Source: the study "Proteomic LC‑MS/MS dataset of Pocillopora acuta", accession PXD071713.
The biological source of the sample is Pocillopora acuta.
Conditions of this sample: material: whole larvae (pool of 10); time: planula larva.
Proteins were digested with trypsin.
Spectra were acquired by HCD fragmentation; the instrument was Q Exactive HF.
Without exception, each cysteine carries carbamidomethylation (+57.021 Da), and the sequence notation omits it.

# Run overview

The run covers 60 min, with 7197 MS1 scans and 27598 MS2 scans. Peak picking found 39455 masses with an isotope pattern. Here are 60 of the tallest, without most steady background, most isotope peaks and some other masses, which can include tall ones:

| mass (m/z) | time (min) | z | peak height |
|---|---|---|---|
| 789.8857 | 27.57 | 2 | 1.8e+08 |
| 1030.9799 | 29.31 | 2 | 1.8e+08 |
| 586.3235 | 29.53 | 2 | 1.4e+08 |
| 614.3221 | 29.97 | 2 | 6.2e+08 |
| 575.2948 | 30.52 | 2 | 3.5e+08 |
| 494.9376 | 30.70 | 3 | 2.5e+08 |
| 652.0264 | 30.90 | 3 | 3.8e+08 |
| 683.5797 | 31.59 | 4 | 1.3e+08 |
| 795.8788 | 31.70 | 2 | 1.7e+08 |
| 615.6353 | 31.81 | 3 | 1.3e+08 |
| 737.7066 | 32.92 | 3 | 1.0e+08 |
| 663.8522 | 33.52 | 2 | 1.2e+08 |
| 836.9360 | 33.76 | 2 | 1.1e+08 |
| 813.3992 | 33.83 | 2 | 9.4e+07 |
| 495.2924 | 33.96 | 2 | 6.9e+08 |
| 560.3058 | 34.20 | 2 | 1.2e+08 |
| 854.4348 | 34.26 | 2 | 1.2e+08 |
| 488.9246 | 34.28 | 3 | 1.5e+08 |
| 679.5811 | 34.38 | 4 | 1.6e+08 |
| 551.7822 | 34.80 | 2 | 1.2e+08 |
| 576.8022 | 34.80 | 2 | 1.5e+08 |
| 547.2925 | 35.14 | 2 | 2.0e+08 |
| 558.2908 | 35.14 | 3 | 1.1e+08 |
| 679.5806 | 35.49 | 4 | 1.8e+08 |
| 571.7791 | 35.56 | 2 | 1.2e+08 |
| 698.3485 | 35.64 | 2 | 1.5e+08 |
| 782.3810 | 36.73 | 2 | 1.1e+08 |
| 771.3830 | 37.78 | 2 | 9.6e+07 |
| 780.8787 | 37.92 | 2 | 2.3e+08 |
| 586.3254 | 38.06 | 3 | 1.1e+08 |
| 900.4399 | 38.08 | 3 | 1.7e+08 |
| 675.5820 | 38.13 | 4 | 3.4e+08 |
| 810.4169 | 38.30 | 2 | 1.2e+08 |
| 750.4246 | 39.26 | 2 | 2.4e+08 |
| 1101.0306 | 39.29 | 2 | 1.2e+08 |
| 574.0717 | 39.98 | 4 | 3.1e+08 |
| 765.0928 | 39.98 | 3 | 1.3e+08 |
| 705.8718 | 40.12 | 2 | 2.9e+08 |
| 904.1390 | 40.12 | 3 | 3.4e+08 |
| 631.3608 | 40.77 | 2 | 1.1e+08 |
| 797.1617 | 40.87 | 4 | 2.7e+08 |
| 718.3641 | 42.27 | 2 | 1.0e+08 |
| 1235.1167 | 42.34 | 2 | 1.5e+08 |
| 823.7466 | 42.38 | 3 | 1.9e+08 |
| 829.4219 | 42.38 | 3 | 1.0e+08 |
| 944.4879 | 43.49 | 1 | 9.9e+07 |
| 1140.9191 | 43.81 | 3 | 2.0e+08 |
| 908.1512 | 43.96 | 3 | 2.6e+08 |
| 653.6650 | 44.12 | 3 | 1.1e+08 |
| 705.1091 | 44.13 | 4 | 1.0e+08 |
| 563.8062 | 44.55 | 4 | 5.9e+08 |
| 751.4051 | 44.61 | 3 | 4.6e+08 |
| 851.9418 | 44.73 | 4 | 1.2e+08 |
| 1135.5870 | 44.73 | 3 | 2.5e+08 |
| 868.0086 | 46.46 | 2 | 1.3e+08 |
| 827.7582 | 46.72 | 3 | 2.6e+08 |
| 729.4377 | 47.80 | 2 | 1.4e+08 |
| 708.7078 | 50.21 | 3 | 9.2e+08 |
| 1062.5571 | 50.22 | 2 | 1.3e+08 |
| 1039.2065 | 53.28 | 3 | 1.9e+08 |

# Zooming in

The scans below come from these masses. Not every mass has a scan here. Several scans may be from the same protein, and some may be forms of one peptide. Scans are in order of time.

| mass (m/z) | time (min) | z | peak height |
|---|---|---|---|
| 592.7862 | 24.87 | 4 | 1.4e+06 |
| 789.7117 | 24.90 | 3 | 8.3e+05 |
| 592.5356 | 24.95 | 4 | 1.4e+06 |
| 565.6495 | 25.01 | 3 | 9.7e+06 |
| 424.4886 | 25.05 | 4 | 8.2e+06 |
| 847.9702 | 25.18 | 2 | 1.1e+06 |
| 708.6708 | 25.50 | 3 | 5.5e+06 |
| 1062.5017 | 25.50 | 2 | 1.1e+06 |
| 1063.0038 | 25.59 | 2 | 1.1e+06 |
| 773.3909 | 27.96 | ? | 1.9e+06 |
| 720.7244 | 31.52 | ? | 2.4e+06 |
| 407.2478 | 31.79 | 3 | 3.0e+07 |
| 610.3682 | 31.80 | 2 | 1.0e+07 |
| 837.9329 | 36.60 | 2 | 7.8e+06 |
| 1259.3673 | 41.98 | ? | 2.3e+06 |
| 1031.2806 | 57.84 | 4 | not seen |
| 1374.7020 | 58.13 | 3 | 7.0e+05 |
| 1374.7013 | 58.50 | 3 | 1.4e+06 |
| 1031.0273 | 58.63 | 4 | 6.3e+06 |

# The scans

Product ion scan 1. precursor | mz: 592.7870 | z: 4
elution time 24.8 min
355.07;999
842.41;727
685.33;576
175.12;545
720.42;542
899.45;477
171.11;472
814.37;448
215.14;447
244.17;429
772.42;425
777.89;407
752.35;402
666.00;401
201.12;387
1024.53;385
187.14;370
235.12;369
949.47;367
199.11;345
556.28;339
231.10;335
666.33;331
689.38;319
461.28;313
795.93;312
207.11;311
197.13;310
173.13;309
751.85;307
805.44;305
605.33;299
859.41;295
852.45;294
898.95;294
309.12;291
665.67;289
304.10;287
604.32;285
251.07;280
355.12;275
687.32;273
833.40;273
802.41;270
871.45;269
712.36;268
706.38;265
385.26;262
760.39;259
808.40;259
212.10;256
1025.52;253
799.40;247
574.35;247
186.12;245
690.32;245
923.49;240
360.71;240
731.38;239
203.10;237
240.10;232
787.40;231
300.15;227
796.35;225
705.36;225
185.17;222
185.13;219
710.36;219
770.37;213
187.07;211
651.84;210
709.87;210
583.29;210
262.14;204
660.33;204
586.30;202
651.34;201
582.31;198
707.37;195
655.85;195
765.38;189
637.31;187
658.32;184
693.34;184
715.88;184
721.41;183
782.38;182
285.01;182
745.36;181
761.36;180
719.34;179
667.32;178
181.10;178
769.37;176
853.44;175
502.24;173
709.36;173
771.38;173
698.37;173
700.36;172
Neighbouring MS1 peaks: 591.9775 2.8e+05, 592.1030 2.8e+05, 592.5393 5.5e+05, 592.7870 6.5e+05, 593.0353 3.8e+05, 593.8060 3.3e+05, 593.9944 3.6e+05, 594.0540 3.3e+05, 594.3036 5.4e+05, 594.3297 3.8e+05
Peptide call: EGADPTIEDETGKTAYDIAKDK selected as M+1
P(correct): 99%
Source protein: Uncharacterized protein (pdam_00013787, A0A3M6UFL9, Pocillopora damicornis)
Peak labels:
262.14: y2+ +DK
461.28: y4+ +AK
574.35: y5+ +I
689.38: y6+ +D
852.45: y7+ +Y
923.49: y8+ +A
1024.53: y9+ +T
605.33: y11++ +GK
655.85: y12++ +T
777.89: y14++ +DE
842.41: y15++ +E
898.95: y16++ +I
949.47: y17++ +T
665.67: y18+++ +P
187.07: b2+ +EG
769.37: y14-NH3++
833.40: y15-H2O++
240.10: b3-H2O+
355.12: b4-H2O+
300.15: int DIA
666.00: y18+++ isotope
899.45: y16++ isotope

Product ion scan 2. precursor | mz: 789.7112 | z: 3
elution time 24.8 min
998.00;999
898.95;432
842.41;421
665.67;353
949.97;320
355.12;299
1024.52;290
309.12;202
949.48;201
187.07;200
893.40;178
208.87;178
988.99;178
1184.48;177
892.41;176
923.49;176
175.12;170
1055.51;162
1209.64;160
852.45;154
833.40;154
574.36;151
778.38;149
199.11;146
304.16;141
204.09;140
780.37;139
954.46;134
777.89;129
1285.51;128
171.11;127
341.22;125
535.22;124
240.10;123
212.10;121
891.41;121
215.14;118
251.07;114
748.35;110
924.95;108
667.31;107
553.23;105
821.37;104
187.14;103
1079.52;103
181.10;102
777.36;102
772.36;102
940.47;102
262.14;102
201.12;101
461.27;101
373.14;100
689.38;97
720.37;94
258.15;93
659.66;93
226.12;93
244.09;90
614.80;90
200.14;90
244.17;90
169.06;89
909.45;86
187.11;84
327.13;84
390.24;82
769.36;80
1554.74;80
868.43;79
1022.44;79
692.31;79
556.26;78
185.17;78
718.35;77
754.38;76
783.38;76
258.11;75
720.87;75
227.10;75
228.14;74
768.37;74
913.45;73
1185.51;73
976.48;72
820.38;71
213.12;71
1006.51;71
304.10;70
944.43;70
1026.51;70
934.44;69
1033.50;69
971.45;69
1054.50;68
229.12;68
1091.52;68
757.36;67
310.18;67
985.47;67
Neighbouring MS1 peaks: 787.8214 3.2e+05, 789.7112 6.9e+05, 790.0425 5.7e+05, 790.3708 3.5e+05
Peptide call: EGADPTIEDETGKTAYDIAKDK
P(correct): 99%
Source protein: Uncharacterized protein (pdam_00013787, A0A3M6UFL9, Pocillopora damicornis)
Peak labels:
262.14: y2+ +DK
390.24: y3+ +K
461.27: y4+ +A
574.36: y5+ +I
689.38: y6+ +D
852.45: y7+ +Y
923.49: y8+ +A
1209.64: y11+ +GKT
720.37: y13++ +ET
777.89: y14++ +D
842.41: y15++ +E
898.95: y16++ +I
949.48: y17++ +T
998.00: y18++ +P
1055.51: y19++ +D
187.07: b2+ +EG
258.11: b3+ +A
373.14: b4+ +D
187.11: y3-NH3++
833.40: y15-H2O++
940.47: y17-H2O++
988.99: y18-H2O++
169.06: b2-H2O+
240.10: b3-H2O+
355.12: b4-H2O+
553.23: b6-H2O+
171.11: int PT-CO
181.10: int PT-H2O
187.14: int TI-CO
199.11: int PT
200.14: int AK
201.12: int DI-CO
215.14: int TI
229.12: int DI
244.09: int GAD
556.26: int PTIED
778.38: y14++ isotope

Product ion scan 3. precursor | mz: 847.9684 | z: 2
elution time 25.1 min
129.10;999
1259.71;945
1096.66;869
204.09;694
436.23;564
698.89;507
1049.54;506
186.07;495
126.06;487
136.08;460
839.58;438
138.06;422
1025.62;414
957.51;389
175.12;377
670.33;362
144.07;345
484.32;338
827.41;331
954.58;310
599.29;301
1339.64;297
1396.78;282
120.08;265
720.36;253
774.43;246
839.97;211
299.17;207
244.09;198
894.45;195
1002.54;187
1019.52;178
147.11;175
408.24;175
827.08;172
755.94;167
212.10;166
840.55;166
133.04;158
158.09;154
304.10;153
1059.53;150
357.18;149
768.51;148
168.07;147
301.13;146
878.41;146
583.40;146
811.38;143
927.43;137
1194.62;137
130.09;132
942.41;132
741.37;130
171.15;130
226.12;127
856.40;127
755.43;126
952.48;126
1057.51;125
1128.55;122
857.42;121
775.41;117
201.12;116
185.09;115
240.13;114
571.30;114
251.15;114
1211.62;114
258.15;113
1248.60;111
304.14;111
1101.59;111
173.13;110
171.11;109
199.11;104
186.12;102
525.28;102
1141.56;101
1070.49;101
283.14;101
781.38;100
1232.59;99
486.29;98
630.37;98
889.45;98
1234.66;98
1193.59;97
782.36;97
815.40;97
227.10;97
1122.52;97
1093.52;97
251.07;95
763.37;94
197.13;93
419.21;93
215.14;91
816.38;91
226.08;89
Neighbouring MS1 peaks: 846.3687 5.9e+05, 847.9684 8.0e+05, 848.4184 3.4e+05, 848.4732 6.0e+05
Peptide call: NALHYAADAGKVPIVR
P(correct): 99%
Source protein: Uncharacterized protein (pdam_00013787, A0A3M6UFL9, Pocillopora damicornis)
Peak labels:
175.12: y1+ +R
484.32: y4+ +PIV
583.40: y5+ +V
768.51: y7+ +GK
954.58: y9+ +DA
1025.62: y10+ +A
1096.66: y11+ +A
1259.71: y12+ +Y
630.37: y12++
1396.78: y13+ +H
698.89: y13++
755.43: y14++ +L
299.17: b3+ +NAL
436.23: b4+ +H
599.29: b5+ +Y
670.33: b6+ +A
741.37: b7+ +A
856.40: b8+ +D
927.43: b9+ +A
1211.62: b12+ +GKV
419.21: b4-NH3+
1193.59: b12-H2O+
158.09: a2+
408.24: a4+
571.30: a5+
244.09: int DAG
136.08: immonium Y
755.94: y14++ isotope

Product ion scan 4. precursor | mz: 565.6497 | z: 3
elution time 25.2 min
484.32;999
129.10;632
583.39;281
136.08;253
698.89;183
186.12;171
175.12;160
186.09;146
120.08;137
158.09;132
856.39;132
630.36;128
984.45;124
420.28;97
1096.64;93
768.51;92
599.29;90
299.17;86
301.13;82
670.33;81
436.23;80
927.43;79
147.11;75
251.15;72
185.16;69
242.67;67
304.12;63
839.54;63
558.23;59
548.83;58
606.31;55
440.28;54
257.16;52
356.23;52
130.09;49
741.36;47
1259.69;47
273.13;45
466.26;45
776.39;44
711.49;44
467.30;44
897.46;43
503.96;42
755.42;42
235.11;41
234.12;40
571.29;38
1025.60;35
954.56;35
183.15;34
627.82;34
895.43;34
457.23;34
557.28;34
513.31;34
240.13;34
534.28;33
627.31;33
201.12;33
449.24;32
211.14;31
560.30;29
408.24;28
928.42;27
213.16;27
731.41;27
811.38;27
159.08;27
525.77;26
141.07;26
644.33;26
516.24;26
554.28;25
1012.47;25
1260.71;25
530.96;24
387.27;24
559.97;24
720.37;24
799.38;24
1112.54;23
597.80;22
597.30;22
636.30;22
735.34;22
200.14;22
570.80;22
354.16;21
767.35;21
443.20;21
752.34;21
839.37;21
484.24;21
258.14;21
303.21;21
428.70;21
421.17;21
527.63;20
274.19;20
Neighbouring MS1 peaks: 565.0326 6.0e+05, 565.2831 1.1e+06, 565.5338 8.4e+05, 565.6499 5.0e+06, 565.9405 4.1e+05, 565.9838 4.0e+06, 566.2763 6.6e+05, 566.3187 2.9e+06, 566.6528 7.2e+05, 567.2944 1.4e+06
The same neutral mass as scan 3, at another charge and at about the same time. The peaks in common include that scan's y5+, y7+, y9+, y10+, y11+, y12++, y13++ and y14++.
Peptide call: NALHYAADAGKVPIVR
P(correct): 99%
Source protein: Uncharacterized protein (pdam_00013787, A0A3M6UFL9, Pocillopora damicornis)
Peak labels:
175.12: y1+ +R
274.19: y2+ +V
387.27: y3+ +I
484.32: y4+ +P
242.67: y4++
583.39: y5+ +V
711.49: y6+ +K
768.51: y7+ +G
839.54: y8+ +A
420.28: y8++
954.56: y9+ +D
1025.60: y10+ +A
513.31: y10++
1096.64: y11+ +A
548.83: y11++
630.36: y12++ +Y
698.89: y13++ +H
466.26: y13+++
755.42: y14++ +L
503.96: y14+++
527.63: y15+++ +A
186.09: b2+ +NA
299.17: b3+ +L
436.23: b4+ +H
599.29: b5+ +Y
670.33: b6+ +A
741.36: b7+ +A
856.39: b8+ +D
428.70: b8++
927.43: b9+ +A
984.45: b10+ +G
1112.54: b11+ +K
606.31: b12++ +V
257.16: y2-NH3+
467.30: y4-NH3+
839.37: b8-NH3+
597.30: b12-H2O++
597.80: b12-NH3++
158.09: a2+
408.24: a4+
559.97: parent-NH3+++
183.15: int PI-CO
185.16: int IV-CO
186.12: int GK
211.14: int PI
213.16: int IV
235.11: int YA
251.15: int LH
273.13: int HY-CO
301.13: int HY
356.23: int AGKV
421.17: int YAAD
443.20: int HYAA
136.08: immonium Y
560.30: parent-NH3+++ isotope

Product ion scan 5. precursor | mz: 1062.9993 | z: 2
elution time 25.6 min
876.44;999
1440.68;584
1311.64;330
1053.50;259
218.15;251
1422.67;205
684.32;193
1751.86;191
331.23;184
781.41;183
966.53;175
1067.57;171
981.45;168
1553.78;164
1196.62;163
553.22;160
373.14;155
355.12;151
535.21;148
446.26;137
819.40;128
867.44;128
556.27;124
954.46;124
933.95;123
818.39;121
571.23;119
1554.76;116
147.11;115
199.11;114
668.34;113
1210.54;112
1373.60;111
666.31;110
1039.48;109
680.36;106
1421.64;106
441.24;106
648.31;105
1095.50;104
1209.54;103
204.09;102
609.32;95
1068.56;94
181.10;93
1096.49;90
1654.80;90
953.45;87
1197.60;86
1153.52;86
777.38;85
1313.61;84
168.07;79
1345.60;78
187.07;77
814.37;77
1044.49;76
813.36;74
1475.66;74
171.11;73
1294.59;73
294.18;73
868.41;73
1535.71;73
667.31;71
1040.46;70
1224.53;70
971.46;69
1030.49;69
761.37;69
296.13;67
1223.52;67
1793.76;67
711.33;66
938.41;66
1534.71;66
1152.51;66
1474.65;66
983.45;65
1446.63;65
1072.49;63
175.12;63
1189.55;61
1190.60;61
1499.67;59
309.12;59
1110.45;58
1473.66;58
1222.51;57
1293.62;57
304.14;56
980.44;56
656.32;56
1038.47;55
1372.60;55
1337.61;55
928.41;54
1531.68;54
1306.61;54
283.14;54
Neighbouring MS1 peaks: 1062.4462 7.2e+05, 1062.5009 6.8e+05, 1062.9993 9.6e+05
Peptide call: EGADPTIEDETGKTAYDIAK selected as M+1
P(correct): 99%
Source protein: Uncharacterized protein (pdam_00013787, A0A3M6UFL9, Pocillopora damicornis)
Peak labels:
147.11: y1+ +K
218.15: y2+ +A
331.23: y3+ +I
446.26: y4+ +D
609.32: y5+ +Y
680.36: y6+ +A
781.41: y7+ +T
966.53: y9+ +GK
1067.57: y10+ +T
1196.62: y11+ +E
1311.64: y12+ +D
656.32: y12++
1440.68: y13+ +E
1553.78: y14+ +I
777.38: y14++
1654.80: y15+ +T
1751.86: y16+ +P
876.44: y16++
933.95: y17++ +D
187.07: b2+ +EG
373.14: b4+ +AD
571.23: b6+ +PT
684.32: b7+ +I
813.36: b8+ +E
1793.76: b17+
1293.62: y12-H2O+
1422.67: y13-H2O+
819.40: y15-NH3++
867.44: y16-H2O++
355.12: b4-H2O+
553.22: b6-H2O+
666.31: b7-H2O+
980.44: b19-H2O++
1053.50: parent-H2O++
171.11: int PT-CO
181.10: int PT-H2O
199.11: int PT

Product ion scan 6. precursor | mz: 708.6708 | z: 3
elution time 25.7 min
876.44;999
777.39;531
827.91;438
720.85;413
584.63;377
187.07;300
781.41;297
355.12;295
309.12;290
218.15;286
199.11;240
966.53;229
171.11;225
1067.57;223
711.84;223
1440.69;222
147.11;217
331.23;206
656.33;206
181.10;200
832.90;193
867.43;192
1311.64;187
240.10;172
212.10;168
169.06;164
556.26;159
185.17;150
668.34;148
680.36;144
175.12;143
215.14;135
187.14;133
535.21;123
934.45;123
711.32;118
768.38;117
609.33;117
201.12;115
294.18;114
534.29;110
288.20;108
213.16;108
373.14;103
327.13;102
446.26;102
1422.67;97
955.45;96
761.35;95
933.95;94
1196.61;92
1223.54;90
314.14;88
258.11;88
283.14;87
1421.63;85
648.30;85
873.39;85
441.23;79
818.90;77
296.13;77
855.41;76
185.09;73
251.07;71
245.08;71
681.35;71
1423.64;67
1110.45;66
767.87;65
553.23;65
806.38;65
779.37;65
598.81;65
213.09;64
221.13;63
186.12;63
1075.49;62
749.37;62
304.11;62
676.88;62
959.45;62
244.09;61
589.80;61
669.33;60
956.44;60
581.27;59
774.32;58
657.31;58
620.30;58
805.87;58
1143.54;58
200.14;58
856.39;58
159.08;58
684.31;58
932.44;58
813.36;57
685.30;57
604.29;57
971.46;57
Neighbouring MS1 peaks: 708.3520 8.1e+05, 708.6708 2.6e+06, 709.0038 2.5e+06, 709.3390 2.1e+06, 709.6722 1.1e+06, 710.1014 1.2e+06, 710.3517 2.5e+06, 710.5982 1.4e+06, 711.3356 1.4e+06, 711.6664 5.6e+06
Against scan 2, this peptide measures about 243.12 Da lighter. Shared peaks include scan 2's b2+, b3+ and b4+. Moved by the same mass: that scan's y3+ to 147.11 (y1+ here), y4+ to 218.15 (y2+ here), y5+ to 331.23 (y3+ here), y6+ to 446.26 (y4+ here), y7+ to 609.33 (y5+ here).
Peptide call: EGADPTIEDETGKTAYDIAK
P(correct): 99%
Source protein: Uncharacterized protein (pdam_00013787, A0A3M6UFL9, Pocillopora damicornis)
Peak labels:
147.11: y1+ +K
218.15: y2+ +A
331.23: y3+ +I
446.26: y4+ +D
609.33: y5+ +Y
680.36: y6+ +A
781.41: y7+ +T
966.53: y9+ +GK
1067.57: y10+ +T
534.29: y10++
1196.61: y11+ +E
598.81: y11++
1311.64: y12+ +D
656.33: y12++
1440.69: y13+ +E
720.85: y13++
777.39: y14++ +I
827.91: y15++ +T
876.44: y16++ +P
933.95: y17++ +D
187.07: b2+ +EG
258.11: b3+ +A
373.14: b4+ +D
813.36: b8+
200.14: y2-H2O+
201.12: y2-NH3+
589.80: y11-H2O++
1422.67: y13-H2O+
711.84: y13-H2O++
768.38: y14-H2O++
818.90: y15-H2O++
867.43: y16-H2O++
169.06: b2-H2O+
240.10: b3-H2O+
355.12: b4-H2O+
553.23: b6-H2O+
159.08: a2+
171.11: int PT-CO
181.10: int PT-H2O
185.09: int DP-CO
186.12: int GK
187.14: int TI-CO
199.11: int PT
213.09: int DP
215.14: int TI
244.09: int GAD
245.08: int ED
296.13: int DPT-H2O
314.14: int DPT
441.23: int PTIE
556.26: int PTIED
685.30: int PTIEDE

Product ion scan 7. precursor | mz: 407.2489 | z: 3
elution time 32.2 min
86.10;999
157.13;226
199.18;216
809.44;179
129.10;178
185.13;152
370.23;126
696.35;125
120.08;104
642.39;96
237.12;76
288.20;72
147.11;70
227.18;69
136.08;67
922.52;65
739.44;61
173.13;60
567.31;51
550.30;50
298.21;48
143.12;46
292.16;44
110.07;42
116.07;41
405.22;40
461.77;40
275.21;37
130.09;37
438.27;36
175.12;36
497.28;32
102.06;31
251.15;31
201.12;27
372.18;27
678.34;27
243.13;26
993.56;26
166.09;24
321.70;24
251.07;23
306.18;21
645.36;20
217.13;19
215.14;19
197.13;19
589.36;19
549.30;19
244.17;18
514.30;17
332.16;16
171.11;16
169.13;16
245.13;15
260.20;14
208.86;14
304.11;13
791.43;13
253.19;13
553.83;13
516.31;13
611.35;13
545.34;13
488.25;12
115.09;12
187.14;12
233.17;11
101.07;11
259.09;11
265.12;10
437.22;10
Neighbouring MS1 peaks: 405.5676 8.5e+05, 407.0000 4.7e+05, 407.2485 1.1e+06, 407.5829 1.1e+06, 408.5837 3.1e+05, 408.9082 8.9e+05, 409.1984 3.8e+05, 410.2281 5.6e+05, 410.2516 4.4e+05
Peptide call: ILALLEEYKK
P(correct): 99%
Source protein: Uncharacterized protein (pdam_00013787, A0A3M6UFL9, Pocillopora damicornis)
Peak labels:
147.11: y1+ +K
275.21: y2+ +K
438.27: y3+ +Y
567.31: y4+ +E
696.35: y5+ +E
809.44: y6+ +L
405.22: y6++
922.52: y7+ +L
461.77: y7++
993.56: y8+ +A
497.28: y8++
553.83: y9++ +L
227.18: b2+ +IL
298.21: b3+ +A
129.10: y1-H2O+
130.09: y1-NH3+
549.30: y4-H2O+
678.34: y5-H2O+
791.43: y6-H2O+
199.18: a2+
157.13: int LA-CO
185.13: int LA
215.14: int LE-CO
243.13: int LE
259.09: int EE
292.16: int YK
372.18: int LEE
86.10: immonium L/I
102.06: immonium E
136.08: immonium Y

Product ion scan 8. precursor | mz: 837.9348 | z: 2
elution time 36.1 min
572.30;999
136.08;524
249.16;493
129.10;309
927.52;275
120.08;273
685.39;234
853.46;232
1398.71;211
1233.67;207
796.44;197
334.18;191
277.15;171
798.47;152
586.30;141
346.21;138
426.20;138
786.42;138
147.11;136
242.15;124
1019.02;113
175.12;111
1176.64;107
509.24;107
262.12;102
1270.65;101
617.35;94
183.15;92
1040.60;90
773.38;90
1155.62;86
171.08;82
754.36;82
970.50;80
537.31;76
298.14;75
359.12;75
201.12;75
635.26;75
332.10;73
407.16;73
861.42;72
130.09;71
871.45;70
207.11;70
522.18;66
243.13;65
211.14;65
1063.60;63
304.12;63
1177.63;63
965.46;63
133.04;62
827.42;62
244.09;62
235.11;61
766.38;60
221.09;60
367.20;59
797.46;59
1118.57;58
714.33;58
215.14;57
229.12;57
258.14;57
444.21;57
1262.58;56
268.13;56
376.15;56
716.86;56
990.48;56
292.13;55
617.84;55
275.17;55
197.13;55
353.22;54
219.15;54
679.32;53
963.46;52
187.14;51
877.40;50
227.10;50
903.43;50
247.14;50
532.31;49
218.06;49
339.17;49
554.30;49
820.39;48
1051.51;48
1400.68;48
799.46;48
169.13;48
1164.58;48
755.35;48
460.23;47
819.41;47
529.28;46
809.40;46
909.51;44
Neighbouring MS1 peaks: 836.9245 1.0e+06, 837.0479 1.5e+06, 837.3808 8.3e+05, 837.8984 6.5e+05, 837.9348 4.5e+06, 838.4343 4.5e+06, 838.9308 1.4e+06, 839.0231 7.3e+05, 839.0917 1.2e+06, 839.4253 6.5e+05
Peptide call: IYGADDIELLPEAQK
P(correct): 99%
Source protein: C-1-tetrahydrofolate synthase, cytoplasmic (PMEA_00015799, A0AAU9X235, Pocillopora meandrina)
Peak labels:
147.11: y1+ +K
275.17: y2+ +Q
346.21: y3+ +A
572.30: y5+ +PE
685.39: y6+ +L
798.47: y7+ +L
927.52: y8+ +E
1040.60: y9+ +I
1155.62: y10+ +D
1270.65: y11+ +D
1398.71: y13+ +GA
277.15: b2+ +IY
334.18: b3+ +G
635.26: b6+ +ADD
877.40: b8+ +IE
990.48: b9+ +L
1400.68: b13+
129.10: y1-H2O+
130.09: y1-NH3+
258.14: y2-NH3+
554.30: y5-H2O+
909.51: y8-H2O+
249.16: a2+
183.15: int LP-CO
201.12: int DI-CO
211.14: int LP
215.14: int IE-CO
221.09: int YG
227.10: int PE
229.12: int DI
243.13: int IE
244.09: int GAD
292.13: int YGA
298.14: int PEA
359.12: int GADD
407.16: int YGAD
426.20: int PEAQ
136.08: immonium Y

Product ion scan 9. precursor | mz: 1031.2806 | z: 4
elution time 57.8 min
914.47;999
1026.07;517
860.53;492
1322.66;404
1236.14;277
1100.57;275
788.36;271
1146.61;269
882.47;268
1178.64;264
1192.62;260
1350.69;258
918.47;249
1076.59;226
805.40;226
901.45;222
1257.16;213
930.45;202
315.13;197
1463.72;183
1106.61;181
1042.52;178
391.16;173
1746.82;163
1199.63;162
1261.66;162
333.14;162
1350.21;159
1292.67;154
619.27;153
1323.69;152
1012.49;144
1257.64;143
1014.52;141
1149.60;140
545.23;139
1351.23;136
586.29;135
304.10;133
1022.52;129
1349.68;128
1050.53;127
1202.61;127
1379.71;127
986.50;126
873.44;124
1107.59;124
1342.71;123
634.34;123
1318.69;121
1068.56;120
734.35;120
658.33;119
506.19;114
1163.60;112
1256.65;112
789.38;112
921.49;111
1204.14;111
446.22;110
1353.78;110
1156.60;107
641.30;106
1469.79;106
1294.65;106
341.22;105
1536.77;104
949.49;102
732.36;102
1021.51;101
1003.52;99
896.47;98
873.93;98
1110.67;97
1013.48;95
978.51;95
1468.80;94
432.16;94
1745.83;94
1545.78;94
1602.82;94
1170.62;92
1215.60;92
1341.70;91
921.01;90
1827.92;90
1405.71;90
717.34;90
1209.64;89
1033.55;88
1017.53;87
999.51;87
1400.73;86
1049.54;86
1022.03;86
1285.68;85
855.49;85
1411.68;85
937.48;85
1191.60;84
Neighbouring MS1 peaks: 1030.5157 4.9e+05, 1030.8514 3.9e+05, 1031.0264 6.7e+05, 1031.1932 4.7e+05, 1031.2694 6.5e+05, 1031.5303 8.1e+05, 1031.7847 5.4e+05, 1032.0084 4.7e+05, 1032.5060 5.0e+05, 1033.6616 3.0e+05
Peptide call: FLLDNMAIIDFQDLDGM[+15.9949]TPLMAAVDKDHLPTAAFLLK selected as M+2
P(correct): 85%
Lower-ranked matches: another sequence or form (15%)
Source protein: Uncharacterized protein (pdam_00013787, A0A3M6UFL9, Pocillopora damicornis)
Peak labels:
860.53: y8+
1110.67: y10+ +HL
1353.78: y12+ +KD
1468.80: y13+ +D
855.49: y16++ +AAV
921.01: y17++ +M
1026.07: y19++ +PL
1076.59: y20++ +T
1178.64: y22++ +GM[+15.9949]
1236.14: y23++ +D
1292.67: y24++ +L
1350.21: y25++ +D
937.48: y34++++
734.35: b6+
805.40: b7+ +A
918.47: b8+ +I
1146.61: b10+ +ID
1536.77: b13+ +FQD
1204.14: y23-CH4SO++
1341.70: y25-NH3++
1405.71: y26-NH3++
586.29: b5-NH3+
717.34: b6-NH3+
788.36: b7-NH3+
901.45: b8-NH3+
1014.52: b9-NH3+
1746.82: b15-H2O+
432.16: int DNMA
506.19: int DFQD

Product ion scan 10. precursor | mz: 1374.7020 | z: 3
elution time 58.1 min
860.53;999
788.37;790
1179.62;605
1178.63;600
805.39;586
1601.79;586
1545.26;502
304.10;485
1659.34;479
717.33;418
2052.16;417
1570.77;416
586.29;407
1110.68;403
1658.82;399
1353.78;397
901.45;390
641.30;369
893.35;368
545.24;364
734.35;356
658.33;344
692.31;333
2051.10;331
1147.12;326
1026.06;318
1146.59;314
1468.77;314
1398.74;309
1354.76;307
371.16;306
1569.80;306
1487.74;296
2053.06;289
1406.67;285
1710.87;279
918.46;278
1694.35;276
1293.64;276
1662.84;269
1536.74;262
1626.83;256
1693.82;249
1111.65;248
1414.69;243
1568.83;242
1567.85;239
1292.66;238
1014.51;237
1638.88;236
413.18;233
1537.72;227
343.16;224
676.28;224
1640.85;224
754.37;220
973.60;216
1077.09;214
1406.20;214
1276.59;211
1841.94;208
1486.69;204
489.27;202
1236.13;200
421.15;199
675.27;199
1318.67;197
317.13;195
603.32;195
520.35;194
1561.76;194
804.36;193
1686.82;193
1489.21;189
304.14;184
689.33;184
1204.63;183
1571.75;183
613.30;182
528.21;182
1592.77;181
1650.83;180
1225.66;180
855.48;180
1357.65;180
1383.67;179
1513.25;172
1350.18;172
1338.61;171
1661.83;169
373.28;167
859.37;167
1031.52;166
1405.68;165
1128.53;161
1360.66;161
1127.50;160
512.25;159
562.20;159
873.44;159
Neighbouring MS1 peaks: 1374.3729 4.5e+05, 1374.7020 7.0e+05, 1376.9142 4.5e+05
Peptide call: FLLDNMAIIDFQDLDGM[+15.9949]TPLMAAVDKDHLPTAAFLLK selected as M+2
P(correct): 95%
Source protein: Uncharacterized protein (pdam_00013787, A0A3M6UFL9, Pocillopora damicornis)
Peak labels:
373.28: y3+ +LLK
520.35: y4+ +F
860.53: y8+
973.60: y9+ +L
1110.68: y10+ +H
1225.66: y11+ +D
1353.78: y12+ +K
1567.85: y14+ +VD
1638.88: y15+ +A
855.48: y16++ +A
2051.10: y19+ +PLM
1026.06: y19++
1178.63: y22++ +GM[+15.9949]T
1236.13: y23++ +D
1292.66: y24++ +L
1350.18: y25++ +D
1487.74: y27++ +FQ
1545.26: y28++ +D
1601.79: y29++ +I
489.27: b4+
603.32: b5+ +N
734.35: b6+ +M
805.39: b7+ +A
918.46: b8+ +I
1146.59: b10+ +ID
1293.64: b11+ +F
1536.74: b13+ +QD
1405.68: y26-NH3++
1513.25: y28-CH4SO++
1569.80: y29-CH4SO++
1592.77: y29-H2O++
586.29: b5-NH3+
717.33: b6-NH3+
788.37: b7-NH3+
901.45: b8-NH3+
1014.51: b9-NH3+
317.13: int NMA
343.16: int LDN

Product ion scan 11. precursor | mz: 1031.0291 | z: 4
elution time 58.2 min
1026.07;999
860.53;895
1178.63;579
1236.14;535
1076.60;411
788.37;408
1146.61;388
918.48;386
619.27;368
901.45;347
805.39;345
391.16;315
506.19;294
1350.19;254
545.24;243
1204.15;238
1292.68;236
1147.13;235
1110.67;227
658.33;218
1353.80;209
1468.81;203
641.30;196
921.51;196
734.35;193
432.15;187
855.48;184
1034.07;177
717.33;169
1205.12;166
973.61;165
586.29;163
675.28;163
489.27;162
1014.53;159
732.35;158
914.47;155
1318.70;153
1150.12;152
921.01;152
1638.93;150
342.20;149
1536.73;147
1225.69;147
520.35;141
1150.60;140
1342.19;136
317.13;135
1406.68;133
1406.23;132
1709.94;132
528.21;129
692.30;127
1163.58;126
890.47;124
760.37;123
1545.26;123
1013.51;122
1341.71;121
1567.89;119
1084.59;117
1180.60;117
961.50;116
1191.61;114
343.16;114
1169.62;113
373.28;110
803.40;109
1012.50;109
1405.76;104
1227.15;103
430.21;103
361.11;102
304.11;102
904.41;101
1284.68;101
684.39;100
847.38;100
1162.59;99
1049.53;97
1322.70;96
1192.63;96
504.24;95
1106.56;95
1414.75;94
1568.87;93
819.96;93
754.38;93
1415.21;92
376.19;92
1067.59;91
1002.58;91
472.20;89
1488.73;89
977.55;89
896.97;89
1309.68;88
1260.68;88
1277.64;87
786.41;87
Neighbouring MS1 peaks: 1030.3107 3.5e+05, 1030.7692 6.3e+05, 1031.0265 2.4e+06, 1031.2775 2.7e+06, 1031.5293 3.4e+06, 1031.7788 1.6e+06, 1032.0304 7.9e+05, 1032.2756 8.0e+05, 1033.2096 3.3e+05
Peptide call: FLLDNMAIIDFQDLDGM[+15.9949]TPLMAAVDKDHLPTAAFLLK selected as M+1
P(correct): 98%
Source protein: Uncharacterized protein (pdam_00013787, A0A3M6UFL9, Pocillopora damicornis)
Peak labels:
373.28: y3+ +LLK
520.35: y4+ +F
860.53: y8+
973.61: y9+ +L
1110.67: y10+ +H
1225.69: y11+ +D
1353.80: y12+ +K
1468.81: y13+ +D
1567.89: y14+ +V
1638.93: y15+ +A
819.96: y15++
1709.94: y16+ +A
855.48: y16++
921.01: y17++ +M
977.55: y18++ +L
1026.07: y19++ +P
684.39: y19+++
1076.60: y20++ +T
1150.12: y21++ +M[+15.9949]
1178.63: y22++ +G
1236.14: y23++ +D
1292.68: y24++ +L
1350.19: y25++ +D
1545.26: y28++ +DFQ
489.27: b4+
734.35: b6+ +NM
805.39: b7+ +A
918.48: b8+ +I
1536.73: b13+
1067.59: y20-H2O++
1169.62: y22-H2O++
1204.15: y23-CH4SO++
1227.15: y23-H2O++
1260.68: y24-CH4SO++
586.29: b5-NH3+
717.33: b6-NH3+
788.37: b7-NH3+
901.45: b8-NH3+
1014.53: b9-NH3+
317.13: int NMA
342.20: int LLD
343.16: int LDN
376.19: int IDF
391.16: int DFQ
430.21: int NMAI
432.15: int DNMA
472.20: int QDLD
506.19: int DFQD
921.51: y17++ isotope

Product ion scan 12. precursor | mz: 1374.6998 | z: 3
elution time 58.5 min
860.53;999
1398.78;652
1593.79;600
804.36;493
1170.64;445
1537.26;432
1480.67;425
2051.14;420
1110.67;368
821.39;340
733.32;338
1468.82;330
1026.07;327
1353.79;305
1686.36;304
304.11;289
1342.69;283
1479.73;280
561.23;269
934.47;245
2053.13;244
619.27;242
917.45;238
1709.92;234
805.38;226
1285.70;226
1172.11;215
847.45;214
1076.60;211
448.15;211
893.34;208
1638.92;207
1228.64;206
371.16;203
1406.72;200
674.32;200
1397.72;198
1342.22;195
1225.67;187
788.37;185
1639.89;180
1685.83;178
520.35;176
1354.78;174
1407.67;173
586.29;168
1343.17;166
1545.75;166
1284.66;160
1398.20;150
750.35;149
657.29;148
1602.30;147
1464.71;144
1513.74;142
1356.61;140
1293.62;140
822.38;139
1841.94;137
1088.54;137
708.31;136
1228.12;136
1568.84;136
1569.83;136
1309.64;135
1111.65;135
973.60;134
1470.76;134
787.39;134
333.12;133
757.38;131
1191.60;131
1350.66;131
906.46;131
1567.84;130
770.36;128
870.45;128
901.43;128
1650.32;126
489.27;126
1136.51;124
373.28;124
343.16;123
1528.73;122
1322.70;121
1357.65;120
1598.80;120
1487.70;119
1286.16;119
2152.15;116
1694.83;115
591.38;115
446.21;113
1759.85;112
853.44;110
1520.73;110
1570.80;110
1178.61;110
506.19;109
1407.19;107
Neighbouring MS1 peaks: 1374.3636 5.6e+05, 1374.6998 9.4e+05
Peptide call: FLLDNM[+15.9949]AIIDFQDLDGMTPLMAAVDKDHLPTAAFLLK selected as M+2
P(correct): 98%
Source protein: Uncharacterized protein (pdam_00013787, A0A3M6UFL9, Pocillopora damicornis)
Peak labels:
373.28: y3+ +LLK
520.35: y4+ +F
591.38: y5+ +A
860.53: y8+ +PTA
973.60: y9+ +L
1110.67: y10+ +H
1225.67: y11+ +D
1353.79: y12+ +K
1468.82: y13+ +D
1638.92: y15+ +AV
1709.92: y16+ +A
2051.14: y19+ +PLM
1026.07: y19++
2152.15: y20+ +T
1076.60: y20++
1170.64: y22++ +GM
1228.12: y23++ +D
1284.66: y24++ +L
1342.22: y25++ +D
1479.73: y27++ +FQ
1537.26: y28++ +D
1593.79: y29++ +I
489.27: b4+
750.35: b6+ +NM[+15.9949]
821.39: b7+ +A
934.47: b8+ +I
1309.64: b11+ +IDF
1397.72: y26-NH3++
1470.76: y27-H2O++
1528.73: y28-NH3++
586.29: b5-NH3+
733.32: b6-NH3+
804.36: b7-NH3+
917.45: b8-NH3+
333.12: int NM[+15.9949]A
343.16: int LDN
446.21: int NM[+15.9949]AI
448.15: int DNM[+15.9949]A
506.19: int DFQD

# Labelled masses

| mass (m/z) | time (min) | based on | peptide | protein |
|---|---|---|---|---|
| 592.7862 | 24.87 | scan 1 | EGADPTIEDETGKTAYDIAKDK selected as M+1 | Uncharacterized protein (A0A3M6UFL9) |
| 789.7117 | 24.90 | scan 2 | EGADPTIEDETGKTAYDIAKDK | Uncharacterized protein (A0A3M6UFL9) |
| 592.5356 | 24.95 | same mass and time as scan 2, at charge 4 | EGADPTIEDETGKTAYDIAKDK | Uncharacterized protein (A0A3M6UFL9) |
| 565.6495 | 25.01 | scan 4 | NALHYAADAGKVPIVR | Uncharacterized protein (A0A3M6UFL9) |
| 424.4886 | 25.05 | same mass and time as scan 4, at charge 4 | NALHYAADAGKVPIVR | Uncharacterized protein (A0A3M6UFL9) |
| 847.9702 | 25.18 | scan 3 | NALHYAADAGKVPIVR | Uncharacterized protein (A0A3M6UFL9) |
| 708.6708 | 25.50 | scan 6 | EGADPTIEDETGKTAYDIAK | Uncharacterized protein (A0A3M6UFL9) |
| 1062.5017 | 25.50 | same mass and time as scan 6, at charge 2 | EGADPTIEDETGKTAYDIAK | Uncharacterized protein (A0A3M6UFL9) |
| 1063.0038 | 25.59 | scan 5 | EGADPTIEDETGKTAYDIAK selected as M+1 | Uncharacterized protein (A0A3M6UFL9) |
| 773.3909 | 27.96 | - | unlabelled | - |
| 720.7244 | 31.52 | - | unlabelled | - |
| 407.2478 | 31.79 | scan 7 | ILALLEEYKK | Uncharacterized protein (A0A3M6UFL9) |
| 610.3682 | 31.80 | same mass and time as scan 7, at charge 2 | ILALLEEYKK | Uncharacterized protein (A0A3M6UFL9) |
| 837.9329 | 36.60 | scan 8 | IYGADDIELLPEAQK | C-1-tetrahydrofolate synthase, cytoplasmic (A0AAU9X235) |
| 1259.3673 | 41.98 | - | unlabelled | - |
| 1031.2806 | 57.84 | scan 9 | FLLDNMAIIDFQDLDGM[+15.9949]TPLMAAVDKDHLPTAAFLLK selected as M+2 | Uncharacterized protein (A0A3M6UFL9) |
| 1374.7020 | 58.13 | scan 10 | FLLDNMAIIDFQDLDGM[+15.9949]TPLMAAVDKDHLPTAAFLLK selected as M+2 | Uncharacterized protein (A0A3M6UFL9) |
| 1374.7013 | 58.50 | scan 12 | FLLDNM[+15.9949]AIIDFQDLDGMTPLMAAVDKDHLPTAAFLLK selected as M+2 | Uncharacterized protein (A0A3M6UFL9) |
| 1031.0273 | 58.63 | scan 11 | FLLDNMAIIDFQDLDGM[+15.9949]TPLMAAVDKDHLPTAAFLLK selected as M+1 | Uncharacterized protein (A0A3M6UFL9) |

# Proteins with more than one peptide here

- Scans 1, 2, 3, 4, 5, 6, 7, 9, 10, 11 and 12: 5 peptides of Uncharacterized protein (pdam_00013787, A0A3M6UFL9, Pocillopora damicornis). These scans cover residues 39-113 and 118-127 of its 127 residues.